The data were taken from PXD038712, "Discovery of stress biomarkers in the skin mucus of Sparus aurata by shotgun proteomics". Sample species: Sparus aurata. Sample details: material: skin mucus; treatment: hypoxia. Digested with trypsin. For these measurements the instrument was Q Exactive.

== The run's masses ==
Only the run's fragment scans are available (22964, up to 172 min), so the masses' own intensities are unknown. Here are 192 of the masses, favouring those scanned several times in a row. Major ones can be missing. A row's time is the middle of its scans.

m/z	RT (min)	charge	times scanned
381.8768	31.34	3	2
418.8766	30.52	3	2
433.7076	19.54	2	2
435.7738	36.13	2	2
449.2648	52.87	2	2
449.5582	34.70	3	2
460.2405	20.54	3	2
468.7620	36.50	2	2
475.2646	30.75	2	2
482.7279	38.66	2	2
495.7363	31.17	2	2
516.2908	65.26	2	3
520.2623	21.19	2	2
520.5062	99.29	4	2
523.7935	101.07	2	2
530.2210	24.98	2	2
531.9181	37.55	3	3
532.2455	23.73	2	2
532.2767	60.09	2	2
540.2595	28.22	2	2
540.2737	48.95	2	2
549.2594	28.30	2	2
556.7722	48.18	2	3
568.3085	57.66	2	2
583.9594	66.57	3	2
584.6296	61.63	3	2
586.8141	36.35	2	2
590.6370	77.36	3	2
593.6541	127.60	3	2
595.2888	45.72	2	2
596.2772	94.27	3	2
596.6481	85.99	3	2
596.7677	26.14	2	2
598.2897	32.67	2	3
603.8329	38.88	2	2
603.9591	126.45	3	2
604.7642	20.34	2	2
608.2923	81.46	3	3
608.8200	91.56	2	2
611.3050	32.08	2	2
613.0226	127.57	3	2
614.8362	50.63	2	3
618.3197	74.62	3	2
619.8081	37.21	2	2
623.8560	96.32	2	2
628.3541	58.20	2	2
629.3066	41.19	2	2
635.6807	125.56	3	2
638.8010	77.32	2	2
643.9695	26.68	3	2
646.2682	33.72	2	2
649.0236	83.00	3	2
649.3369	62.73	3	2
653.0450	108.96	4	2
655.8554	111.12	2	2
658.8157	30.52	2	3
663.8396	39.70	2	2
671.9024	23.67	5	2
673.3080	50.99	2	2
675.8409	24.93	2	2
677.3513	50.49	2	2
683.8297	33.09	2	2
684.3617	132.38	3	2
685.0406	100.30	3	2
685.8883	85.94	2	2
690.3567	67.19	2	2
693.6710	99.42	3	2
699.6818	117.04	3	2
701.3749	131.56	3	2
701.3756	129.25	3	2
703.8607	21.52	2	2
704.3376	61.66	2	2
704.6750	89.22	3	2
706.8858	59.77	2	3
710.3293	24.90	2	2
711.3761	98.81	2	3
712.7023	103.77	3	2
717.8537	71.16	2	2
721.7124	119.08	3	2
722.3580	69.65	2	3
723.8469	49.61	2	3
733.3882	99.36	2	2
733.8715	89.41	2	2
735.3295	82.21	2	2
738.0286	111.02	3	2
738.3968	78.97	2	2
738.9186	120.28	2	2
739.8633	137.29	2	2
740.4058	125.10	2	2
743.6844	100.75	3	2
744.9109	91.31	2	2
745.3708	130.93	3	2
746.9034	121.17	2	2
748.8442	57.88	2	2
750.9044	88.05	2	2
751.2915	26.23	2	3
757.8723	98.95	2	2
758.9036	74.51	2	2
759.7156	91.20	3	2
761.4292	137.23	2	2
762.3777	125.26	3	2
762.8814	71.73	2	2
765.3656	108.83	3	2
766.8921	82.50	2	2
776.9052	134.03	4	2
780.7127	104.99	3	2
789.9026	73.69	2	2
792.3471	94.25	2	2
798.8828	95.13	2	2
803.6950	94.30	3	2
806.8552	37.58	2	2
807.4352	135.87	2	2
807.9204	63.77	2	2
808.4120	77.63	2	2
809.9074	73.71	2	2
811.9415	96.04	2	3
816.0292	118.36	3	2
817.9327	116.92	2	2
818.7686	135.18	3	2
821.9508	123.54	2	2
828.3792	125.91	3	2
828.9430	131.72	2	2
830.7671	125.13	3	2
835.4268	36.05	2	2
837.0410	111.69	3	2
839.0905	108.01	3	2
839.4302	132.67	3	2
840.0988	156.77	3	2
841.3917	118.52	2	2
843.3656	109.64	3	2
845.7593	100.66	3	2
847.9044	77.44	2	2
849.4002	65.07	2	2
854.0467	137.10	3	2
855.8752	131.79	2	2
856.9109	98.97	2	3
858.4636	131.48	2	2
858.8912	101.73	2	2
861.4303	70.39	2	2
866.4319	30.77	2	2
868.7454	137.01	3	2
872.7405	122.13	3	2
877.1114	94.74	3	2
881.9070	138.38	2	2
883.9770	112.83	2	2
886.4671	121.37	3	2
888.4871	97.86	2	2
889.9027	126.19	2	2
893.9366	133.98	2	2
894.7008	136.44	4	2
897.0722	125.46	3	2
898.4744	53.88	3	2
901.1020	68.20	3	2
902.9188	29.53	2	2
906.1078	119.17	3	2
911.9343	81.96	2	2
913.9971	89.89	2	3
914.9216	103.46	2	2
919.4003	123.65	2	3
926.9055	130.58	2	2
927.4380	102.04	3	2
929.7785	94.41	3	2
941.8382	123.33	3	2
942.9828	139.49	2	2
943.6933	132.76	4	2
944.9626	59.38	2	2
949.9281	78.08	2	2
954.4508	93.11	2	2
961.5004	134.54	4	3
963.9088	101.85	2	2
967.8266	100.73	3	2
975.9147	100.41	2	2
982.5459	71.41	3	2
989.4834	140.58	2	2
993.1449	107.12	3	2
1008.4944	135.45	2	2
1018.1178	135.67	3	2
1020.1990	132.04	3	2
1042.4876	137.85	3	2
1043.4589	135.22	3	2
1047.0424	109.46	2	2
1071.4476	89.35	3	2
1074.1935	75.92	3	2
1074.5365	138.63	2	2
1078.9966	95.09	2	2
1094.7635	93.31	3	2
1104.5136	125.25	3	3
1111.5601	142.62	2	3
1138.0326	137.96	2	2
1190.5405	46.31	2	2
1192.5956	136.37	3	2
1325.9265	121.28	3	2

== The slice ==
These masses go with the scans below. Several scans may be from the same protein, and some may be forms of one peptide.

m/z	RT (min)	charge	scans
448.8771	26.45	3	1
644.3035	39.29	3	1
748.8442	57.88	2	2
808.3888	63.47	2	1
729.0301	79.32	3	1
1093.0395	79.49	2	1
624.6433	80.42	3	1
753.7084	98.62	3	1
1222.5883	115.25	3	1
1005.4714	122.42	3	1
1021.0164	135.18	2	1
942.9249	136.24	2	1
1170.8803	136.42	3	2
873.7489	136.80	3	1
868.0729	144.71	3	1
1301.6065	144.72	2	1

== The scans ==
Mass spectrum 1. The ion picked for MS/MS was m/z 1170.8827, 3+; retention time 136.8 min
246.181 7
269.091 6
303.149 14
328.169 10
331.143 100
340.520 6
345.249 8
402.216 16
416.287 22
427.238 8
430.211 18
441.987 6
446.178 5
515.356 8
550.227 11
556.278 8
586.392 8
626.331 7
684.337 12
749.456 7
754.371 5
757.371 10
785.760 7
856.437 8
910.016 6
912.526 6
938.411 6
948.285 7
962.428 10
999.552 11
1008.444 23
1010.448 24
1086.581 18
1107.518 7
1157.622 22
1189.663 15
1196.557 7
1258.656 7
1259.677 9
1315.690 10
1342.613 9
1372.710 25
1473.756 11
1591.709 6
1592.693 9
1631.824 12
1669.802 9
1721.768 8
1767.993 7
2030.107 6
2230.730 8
First choice: C(+57.02)GLVPVMVEQYDEAQC(+57.02)GTTGGTASSYYAVAVVK
Posterior probability: 99%
Protein: Serotransferrin (Tf, F2YLA1)
Fragment ions:
- y2, 246.18
- y3, 345.25
- y4, 416.29
- y5, 515.36
- y6, 586.39
- y7, 749.46
- y8, 912.53
- y9, 999.55
- y10, 1086.58
- y11, 1157.62
- y12, 1258.66
- y13, 1315.69
- y14, 1372.71
- y15, 1473.76
- y17, 1631.82
- b3, 331.14
- b4, 430.21
- b6, 626.33
- b7, 757.37
- b8, 856.44
- b14, 1591.71
- a3, 303.15
- a4, 402.22
- internal-PVM, 328.17
- internal-VPVM, 427.24
- internal-PVMVE, 556.28
- internal-PVMVEQ, 684.34

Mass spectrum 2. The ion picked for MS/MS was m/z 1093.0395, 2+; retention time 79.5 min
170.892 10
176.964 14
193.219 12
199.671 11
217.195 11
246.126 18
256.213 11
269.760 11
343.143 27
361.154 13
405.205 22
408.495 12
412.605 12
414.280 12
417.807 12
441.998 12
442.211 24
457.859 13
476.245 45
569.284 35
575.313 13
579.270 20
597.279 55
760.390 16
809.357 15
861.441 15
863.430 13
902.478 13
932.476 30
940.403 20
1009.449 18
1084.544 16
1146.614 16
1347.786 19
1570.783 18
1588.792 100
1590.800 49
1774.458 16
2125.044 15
First choice: C(+57.02)LSVHPDMVTIATGQVAGNSK
Posterior probability: 99%
Protein: EMAP like 2 (EML2, A0A671WED7)
Fragment ions:
- y4, 405.21
- y5, 476.25
- y6, 575.31
- y8, 760.39
- y9, 861.44
- y10, 932.48
- y12, 1146.61
- y16, 1588.79
- y17++, 863.43
- b3, 361.15
- b5, 597.28
- b7, 809.36
- b8, 940.40
- y16-H2O, 1570.78
- b3-H2O, 343.14
- b4-H2O, 442.21
- b5-H2O, 579.27
- a2, 246.13
- a5, 569.28

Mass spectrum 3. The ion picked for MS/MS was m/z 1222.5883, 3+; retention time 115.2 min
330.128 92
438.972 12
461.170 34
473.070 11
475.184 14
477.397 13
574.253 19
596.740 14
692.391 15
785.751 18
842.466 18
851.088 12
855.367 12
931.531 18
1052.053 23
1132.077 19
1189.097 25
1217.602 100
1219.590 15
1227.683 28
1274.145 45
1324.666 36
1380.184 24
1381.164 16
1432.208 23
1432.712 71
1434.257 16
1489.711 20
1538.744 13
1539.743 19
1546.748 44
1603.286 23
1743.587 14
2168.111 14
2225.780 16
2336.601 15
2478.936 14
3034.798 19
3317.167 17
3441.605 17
First choice: DDVMLNDSQTLGNC(+57.02)GFTNQTARPQAPATVGLAFR
Posterior probability: 90%
Protein: Elongin-B (elob, A0A671YFT1)
Fragment ions:
- y9, 931.53
- y12, 1227.68
- y13++, 692.39
- y16++, 842.47
- y20++, 1052.05
- y21++, 1132.08
- y22++, 1189.10
- y23++, 1217.60
- y24++, 1274.15
- y25++, 1324.67
- y27++, 1432.21
- y28++, 1489.71
- y29++, 1546.75
- y30++, 1603.29
- b3, 330.13
- b4, 461.17
- b5, 574.25
- y26-NH3++, 1380.18
- y27++ iso1, 1432.71

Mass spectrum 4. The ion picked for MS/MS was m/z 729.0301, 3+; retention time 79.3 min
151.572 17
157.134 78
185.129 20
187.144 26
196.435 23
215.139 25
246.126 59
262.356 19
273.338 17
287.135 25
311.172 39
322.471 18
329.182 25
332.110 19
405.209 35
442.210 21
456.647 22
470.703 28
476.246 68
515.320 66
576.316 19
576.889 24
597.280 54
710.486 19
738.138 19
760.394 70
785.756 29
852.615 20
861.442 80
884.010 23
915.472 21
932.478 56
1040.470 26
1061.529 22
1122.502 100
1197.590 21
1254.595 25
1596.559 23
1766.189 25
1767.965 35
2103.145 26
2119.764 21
Same neutral mass as scan 2, in a different charge state and at about the same time. The peaks in common include that scan's b5, y4, y5, y8, y9 and y10.
First choice: C(+57.02)LSVHPDMVTIATGQVAGNSK
Posterior probability: 90%
Protein: EMAP like 2 (EML2, A0A671WED7)
Fragment ions:
- y4, 405.21
- y5, 476.25
- y8, 760.39
- y9, 861.44
- y10, 932.48
- b5, 597.28
- b8++, 470.70
- b4-H2O, 442.21
- b10-H2O, 1122.50
- a2, 246.13
- internal-IA-CO, 157.13
- internal-IA, 185.13
- internal-TI-CO, 187.14
- internal-TI, 215.14
- internal-TGQ, 287.14

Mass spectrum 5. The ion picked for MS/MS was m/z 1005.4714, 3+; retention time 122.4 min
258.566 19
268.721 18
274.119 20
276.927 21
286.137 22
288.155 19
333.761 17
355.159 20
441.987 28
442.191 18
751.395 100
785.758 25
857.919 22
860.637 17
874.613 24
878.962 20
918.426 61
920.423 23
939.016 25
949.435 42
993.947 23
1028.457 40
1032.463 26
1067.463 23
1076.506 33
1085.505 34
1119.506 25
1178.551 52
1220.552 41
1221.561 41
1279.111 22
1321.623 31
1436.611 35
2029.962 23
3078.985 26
First choice: GDLSSLSWIASPLNHSETSNPNMQLC(+57.02)R
Posterior probability: 90%
Protein: Fatty acid synthase (FASN, A0A671VHI1)
Fragment ions:
- y7, 918.43
- y8, 1032.46
- y9, 1119.51
- y10, 1220.55
- y12, 1436.61
- y16++, 949.44
- y18++, 1028.46
- y21++, 1221.56
- y23++, 1321.62
- b3, 286.14
- y19-NH3++, 1076.51
- b4-H2O, 355.16
- b5-H2O, 442.19
- internal-SW, 274.12
- internal-LSS, 288.16

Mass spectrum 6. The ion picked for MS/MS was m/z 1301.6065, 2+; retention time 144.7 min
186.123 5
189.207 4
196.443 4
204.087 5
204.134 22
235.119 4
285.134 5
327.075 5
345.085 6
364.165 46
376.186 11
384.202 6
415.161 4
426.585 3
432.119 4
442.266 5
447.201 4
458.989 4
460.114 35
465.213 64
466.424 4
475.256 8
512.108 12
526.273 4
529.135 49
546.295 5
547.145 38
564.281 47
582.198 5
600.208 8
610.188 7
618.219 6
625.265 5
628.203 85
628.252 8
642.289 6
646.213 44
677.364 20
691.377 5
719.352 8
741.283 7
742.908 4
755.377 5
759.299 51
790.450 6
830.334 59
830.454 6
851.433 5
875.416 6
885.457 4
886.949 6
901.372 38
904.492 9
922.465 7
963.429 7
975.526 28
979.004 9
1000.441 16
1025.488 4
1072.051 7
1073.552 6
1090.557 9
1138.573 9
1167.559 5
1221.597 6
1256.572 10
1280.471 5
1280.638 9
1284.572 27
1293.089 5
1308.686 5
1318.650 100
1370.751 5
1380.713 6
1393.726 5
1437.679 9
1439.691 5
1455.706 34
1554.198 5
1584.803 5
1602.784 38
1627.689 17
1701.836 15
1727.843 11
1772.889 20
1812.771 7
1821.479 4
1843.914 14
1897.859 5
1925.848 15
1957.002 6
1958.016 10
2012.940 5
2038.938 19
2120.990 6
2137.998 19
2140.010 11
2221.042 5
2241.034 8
First choice: C(+57.02)SN(-17.03)DSVLAAVFHPMDANLIVTC(+57.02)GK
Posterior probability: 75%
Protein: EMAP like 2 (EML2, A0A671WED7), if the peptide is right
Fragment ions:
- y2, 204.13
- y3, 364.17
- y4, 465.21
- y5, 564.28
- y6, 677.36
- y7, 790.45
- y8, 904.49
- y9, 975.53
- y10, 1090.56
- y11, 1221.60
- y12, 1318.65
- y13, 1455.71
- y14, 1602.78
- y15, 1701.84
- y15++, 851.43
- y16, 1772.89
- y16++, 886.95
- y17, 1843.91
- y17++, 922.47
- y18, 1957.00
- y18++, 979.00
- y20++, 1072.05
- b3, 345.09
- b4, 460.11
- b5, 547.15
- b6, 646.21
- b7, 759.30
- b8, 830.33
- b9, 901.37
- b10, 1000.44
- b12, 1284.57
- b15, 1627.69
- b17, 1812.77
- b18, 1925.85
- b18++, 963.43
- b19, 2038.94
- b20, 2138.00
- y2-H2O, 186.12
- y4-H2O, 447.20
- y13-H2O++, 719.35
- b3-H2O, 327.08
- b5-H2O, 529.14
- b6-H2O, 628.20
- b7-H2O, 741.28
- b20-NH3, 2120.99
- b21-H2O, 2221.04
- a4, 432.12
- a6, 618.22
- a12, 1256.57
- a18, 1897.86
- prec-NH3++, 1293.09
- internal-HP, 235.12
- internal-FH, 285.13
- internal-VFH, 384.20
- internal-PMDANL, 642.29
- y18 iso1, 1958.02

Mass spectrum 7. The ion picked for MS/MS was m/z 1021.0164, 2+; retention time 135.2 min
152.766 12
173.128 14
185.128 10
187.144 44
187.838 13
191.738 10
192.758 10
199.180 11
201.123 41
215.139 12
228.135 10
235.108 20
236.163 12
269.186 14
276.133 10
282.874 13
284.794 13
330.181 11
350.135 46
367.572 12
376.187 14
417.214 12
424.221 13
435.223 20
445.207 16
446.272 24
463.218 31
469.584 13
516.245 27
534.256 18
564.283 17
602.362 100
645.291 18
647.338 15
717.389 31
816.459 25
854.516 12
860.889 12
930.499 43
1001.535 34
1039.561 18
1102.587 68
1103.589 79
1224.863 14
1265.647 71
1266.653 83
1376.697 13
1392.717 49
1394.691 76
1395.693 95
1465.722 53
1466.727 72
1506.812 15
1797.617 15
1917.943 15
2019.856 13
First choice: ISFDLAEYTANVDGVGTLR
Posterior probability: 99%
Protein: GDP-mannose 4,6 dehydratase (GMDS, A0A671VY07)
Fragment ions:
- y4, 446.27
- y6, 602.36
- y7, 717.39
- y8, 816.46
- y9, 930.50
- y10, 1001.54
- y11, 1102.59
- y12, 1265.65
- y13, 1394.69
- y14, 1465.72
- b2, 201.12
- b4, 463.22
- b6, 647.34
- b3-H2O, 330.18
- b4-H2O, 445.21
- a2, 173.13
- a4, 435.22
- internal-LA, 185.13
- internal-TL-CO, 187.14
- internal-TL, 215.14
- internal-SF, 235.11
- internal-SFD, 350.14
- internal-FDL, 376.19
- y11 iso1, 1103.59
- y12 iso1, 1266.65
- y13 iso1, 1395.69
- y14 iso1, 1466.73

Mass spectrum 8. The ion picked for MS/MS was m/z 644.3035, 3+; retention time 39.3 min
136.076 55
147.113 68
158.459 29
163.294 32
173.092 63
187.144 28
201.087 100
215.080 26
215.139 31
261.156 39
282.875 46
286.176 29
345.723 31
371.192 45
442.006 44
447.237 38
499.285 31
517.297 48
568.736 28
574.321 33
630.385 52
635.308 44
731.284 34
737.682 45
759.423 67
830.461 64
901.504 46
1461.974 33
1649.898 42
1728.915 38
First choice: KEEDNDQGNAAELEQLK
Posterior probability: 90%
Protein: Ribosome binding protein 1a (RRBP1, A0A671YV38)
Fragment ions:
- y1, 147.11
- y4, 517.30
- y5, 630.39
- y6, 759.42
- y7, 830.46
- y8, 901.50
- b6, 731.28
- y4-H2O, 499.29
- internal-LEQ, 371.19

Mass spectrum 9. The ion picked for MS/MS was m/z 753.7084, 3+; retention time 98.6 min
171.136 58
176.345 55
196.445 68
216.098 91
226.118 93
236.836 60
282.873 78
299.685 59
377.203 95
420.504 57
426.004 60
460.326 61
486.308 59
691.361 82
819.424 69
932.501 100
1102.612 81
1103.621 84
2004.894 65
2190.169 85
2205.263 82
First choice: NTPQSDNSAELGLLQNSLTEK
Posterior probability: 90%
Protein: Ribosome binding protein 1a (RRBP1, A0A671YV38)
Fragment ions:
- y3, 377.20
- y6, 691.36
- y7, 819.42
- y8, 932.50
- y10, 1102.61
- b2, 216.10
- y10 iso1, 1103.62

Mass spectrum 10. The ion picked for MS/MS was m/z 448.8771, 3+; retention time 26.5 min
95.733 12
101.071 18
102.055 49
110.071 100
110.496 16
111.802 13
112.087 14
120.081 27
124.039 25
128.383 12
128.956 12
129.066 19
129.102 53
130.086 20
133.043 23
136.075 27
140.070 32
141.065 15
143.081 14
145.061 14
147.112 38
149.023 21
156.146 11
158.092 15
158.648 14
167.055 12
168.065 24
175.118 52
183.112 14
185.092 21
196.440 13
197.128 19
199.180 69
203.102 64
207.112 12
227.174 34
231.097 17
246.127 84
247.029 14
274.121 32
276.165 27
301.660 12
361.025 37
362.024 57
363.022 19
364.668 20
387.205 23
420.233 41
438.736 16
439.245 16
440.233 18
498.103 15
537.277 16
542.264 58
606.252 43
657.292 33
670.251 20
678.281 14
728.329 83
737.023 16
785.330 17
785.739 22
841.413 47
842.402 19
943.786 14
First choice: TEC(+57.02)LLADEHTR
Posterior probability: 99%
Protein: Ribosome binding protein 1a (RRBP1, A0A671YV38)
Fragment ions:
- y1, 175.12
- y2, 276.17
- y3++, 207.11
- y4, 542.26
- y5, 657.29
- y6, 728.33
- y6++, 364.67
- y7, 841.41
- b2, 231.10
- y1-NH3, 158.09
- a2, 203.10
- internal-C(+57.02)LL, 387.21
- imm E, 102.06
- imm H, 110.07
- imm R-NH3, 112.09
- imm C(cam), 133.04

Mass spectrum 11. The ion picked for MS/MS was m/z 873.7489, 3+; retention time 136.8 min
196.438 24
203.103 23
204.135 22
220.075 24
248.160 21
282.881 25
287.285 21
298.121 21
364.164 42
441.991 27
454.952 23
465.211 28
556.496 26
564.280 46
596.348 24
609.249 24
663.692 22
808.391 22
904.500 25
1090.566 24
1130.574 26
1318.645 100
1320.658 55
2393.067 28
First choice: C(+57.02)SNDSVLAAVFHPMDANLIVTC(+57.02)GK
Posterior probability: 90%
Protein: EMAP like 2 (EML2, A0A671WED7)
Fragment ions:
- y2, 204.14
- y3, 364.16
- y4, 465.21
- y5, 564.28
- y8, 904.50
- y12, 1318.65
- a2, 220.08

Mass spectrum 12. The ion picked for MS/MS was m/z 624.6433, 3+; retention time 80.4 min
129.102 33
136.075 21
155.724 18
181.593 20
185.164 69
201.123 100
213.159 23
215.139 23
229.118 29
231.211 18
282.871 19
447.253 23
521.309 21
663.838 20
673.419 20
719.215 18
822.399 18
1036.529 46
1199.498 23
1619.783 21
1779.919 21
First choice: DLVSMHTDGNEIISNVK
Posterior probability: 90%
Protein: EMAP like 2 (EML2, A0A671WED7)
Fragment ions:
- y4, 447.25
- y6, 673.42
- y12++, 663.84
- y15++, 822.40
- b2, 229.12
- b11, 1199.50
- y1-H2O, 129.10
- a2, 201.12

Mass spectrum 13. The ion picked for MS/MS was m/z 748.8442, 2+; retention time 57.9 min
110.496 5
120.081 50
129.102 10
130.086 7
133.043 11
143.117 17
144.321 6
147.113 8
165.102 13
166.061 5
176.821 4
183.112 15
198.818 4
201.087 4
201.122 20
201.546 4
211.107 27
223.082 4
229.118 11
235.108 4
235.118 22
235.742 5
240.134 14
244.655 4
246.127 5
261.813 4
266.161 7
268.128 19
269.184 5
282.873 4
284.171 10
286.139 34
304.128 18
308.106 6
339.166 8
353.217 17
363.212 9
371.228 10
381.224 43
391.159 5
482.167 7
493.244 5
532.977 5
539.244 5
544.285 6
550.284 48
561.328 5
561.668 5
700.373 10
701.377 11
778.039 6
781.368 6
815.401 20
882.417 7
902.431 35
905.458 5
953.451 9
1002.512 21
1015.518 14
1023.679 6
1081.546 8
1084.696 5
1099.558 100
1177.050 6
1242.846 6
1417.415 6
First choice: SSFC(+57.02)LSN(+0.98)GVYPHK
Posterior probability: 99%
Protein: Large ribosomal subunit protein eL6 (RPL6, A0A671YLF6)
Fragment ions:
- y1, 147.11
- y2, 284.17
- y3, 381.22
- y4, 544.29
- y6, 700.37
- y7, 815.40
- y8, 902.43
- y9, 1015.52
- b4, 482.17
- y1-H2O, 129.10
- y1-NH3, 130.09
- y2-H2O, 266.16
- y3-H2O, 363.21
- b3-H2O, 304.13
- imm F, 120.08
- imm C(cam), 133.04

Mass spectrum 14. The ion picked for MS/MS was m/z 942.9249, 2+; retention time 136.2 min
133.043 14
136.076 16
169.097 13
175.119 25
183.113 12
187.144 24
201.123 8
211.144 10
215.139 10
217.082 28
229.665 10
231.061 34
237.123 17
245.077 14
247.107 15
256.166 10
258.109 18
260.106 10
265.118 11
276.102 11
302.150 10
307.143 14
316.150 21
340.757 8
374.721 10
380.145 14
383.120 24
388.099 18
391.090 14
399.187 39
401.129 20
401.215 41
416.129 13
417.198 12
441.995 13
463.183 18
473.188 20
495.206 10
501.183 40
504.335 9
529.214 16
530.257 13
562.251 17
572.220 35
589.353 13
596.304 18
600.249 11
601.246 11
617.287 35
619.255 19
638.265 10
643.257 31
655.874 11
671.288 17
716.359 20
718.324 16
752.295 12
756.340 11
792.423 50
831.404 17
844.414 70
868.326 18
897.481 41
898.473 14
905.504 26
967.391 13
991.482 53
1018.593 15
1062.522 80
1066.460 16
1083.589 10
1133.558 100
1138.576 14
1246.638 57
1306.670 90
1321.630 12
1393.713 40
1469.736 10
First choice: DDC(+57.02)TFLAAFGAVSEPER
Posterior probability: 99%
Protein: Endoplasmic reticulum protein 44 (ERP44, A0A671UG09)
Fragment ions:
- y1, 175.12
- y3, 401.22
- y4, 530.26
- y5, 617.29
- y6, 716.36
- y8, 844.41
- y9, 991.48
- y10, 1062.52
- y11, 1133.56
- y12, 1246.64
- y13, 1393.71
- b2, 231.06
- b3, 391.09
- b6, 752.30
- internal-LAA, 256.17
- internal-VSE, 316.15
- imm C(cam), 133.04

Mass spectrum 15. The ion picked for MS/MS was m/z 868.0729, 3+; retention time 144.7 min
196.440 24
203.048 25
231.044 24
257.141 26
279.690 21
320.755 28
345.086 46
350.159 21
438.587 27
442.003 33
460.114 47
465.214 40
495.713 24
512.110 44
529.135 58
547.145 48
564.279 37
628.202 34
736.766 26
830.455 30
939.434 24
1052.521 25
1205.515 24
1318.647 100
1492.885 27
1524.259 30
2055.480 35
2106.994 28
First choice: C(+39.99)SNDSVLAAVFHPMDANLIVTC(+57.02)GK
Posterior probability: 40%
Protein: EMAP like 2 (EML2, A0A671WED7), if the peptide is right
Fragment ions:
- y4, 465.21
- y5, 564.28
- y12, 1318.65
- b2, 231.04
- b3, 345.09
- b4, 460.11
- b5, 547.15
- b5-H2O, 529.14
- b6-H2O, 628.20
- a2, 203.05

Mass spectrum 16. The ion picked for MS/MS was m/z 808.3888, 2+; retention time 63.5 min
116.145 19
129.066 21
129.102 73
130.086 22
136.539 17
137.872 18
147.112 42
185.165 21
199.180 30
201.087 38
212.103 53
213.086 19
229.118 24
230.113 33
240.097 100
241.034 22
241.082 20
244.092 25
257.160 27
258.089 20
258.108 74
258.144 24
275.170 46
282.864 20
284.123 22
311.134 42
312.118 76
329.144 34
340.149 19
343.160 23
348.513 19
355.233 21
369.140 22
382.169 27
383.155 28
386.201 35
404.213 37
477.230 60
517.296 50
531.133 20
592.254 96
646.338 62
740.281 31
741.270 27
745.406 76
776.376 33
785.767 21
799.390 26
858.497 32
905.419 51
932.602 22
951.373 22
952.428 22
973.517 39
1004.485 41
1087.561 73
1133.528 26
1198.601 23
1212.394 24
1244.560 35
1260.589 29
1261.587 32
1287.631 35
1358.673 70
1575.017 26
First choice: QEAAENDIVELEQK
Posterior probability: 90%
Protein: Ribosome binding protein 1a (RRBP1, A0A671YV38)
Fragment ions:
- y1, 147.11
- y2, 275.17
- y3, 404.21
- y4, 517.30
- y5, 646.34
- y6, 745.41
- y7, 858.50
- y8, 973.52
- y9, 1087.56
- y11, 1287.63
- y12, 1358.67
- b2, 258.11
- b3, 329.14
- y1-H2O, 129.10
- y1-NH3, 130.09
- y2-H2O, 257.16
- y2-NH3, 258.14
- y3-H2O, 386.20
- y10-H2O, 1198.60
- b2-H2O, 240.10
- b2-NH3, 241.08
- b3-H2O, 311.13
- b3-NH3, 312.12
- b4-H2O, 382.17
- b4-NH3, 383.16
- b7-H2O, 740.28
- b7-NH3, 741.27
- b9-H2O, 952.43
- a2, 230.11
- prec-H2O++, 799.39
- internal-EA, 201.09
- internal-DI, 229.12
- internal-EN, 244.09
- internal-NDI, 343.16

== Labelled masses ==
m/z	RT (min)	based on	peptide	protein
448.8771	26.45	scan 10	TEC(+57.02)LLADEHTR	RRBP1
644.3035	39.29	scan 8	KEEDNDQGNAAELEQLK	RRBP1
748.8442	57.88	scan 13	SSFC(+57.02)LSN(+0.98)GVYPHK	RPL6
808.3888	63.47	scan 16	QEAAENDIVELEQK	RRBP1
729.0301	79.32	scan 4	C(+57.02)LSVHPDMVTIATGQVAGNSK	EML2
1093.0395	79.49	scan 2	C(+57.02)LSVHPDMVTIATGQVAGNSK	EML2
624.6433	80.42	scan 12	DLVSMHTDGNEIISNVK	EML2
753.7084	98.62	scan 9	NTPQSDNSAELGLLQNSLTEK	RRBP1
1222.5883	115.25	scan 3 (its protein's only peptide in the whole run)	DDVMLNDSQTLGNC(+57.02)GFTNQTARPQAPATVGLAFR	elob (rests on one peptide)
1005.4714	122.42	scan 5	GDLSSLSWIASPLNHSETSNPNMQLC(+57.02)R	FASN
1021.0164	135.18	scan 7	ISFDLAEYTANVDGVGTLR	GMDS
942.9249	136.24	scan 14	DDC(+57.02)TFLAAFGAVSEPER	ERP44
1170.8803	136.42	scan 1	C(+57.02)GLVPVMVEQYDEAQC(+57.02)GTTGGTASSYYAVAVVK	Serotransferrin (F2YLA1)
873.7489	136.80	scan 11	C(+57.02)SNDSVLAAVFHPMDANLIVTC(+57.02)GK	EML2
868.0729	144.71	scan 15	C(+39.99)SNDSVLAAVFHPMDANLIVTC(+57.02)GK (only a guess)	EML2, if the peptide is right
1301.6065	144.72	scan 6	C(+57.02)SN(-17.03)DSVLAAVFHPMDANLIVTC(+57.02)GK (uncertain)	EML2, if the peptide is right

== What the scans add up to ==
- Scans 2, 4, 11 and 12: 3 peptides of EMAP like 2 (EML2, A0A671WED7). These scans cover residues 260-280, 353-376 and 601-617 of its 799 residues. Scans 6 and 15 may belong here too.
- Scans 8, 9, 10 and 16: 4 peptides of Ribosome binding protein 1a (RRBP1, A0A671YV38). These scans cover residues 507-517, 629-645, 669-682 and 710-730 of its 1092 residues.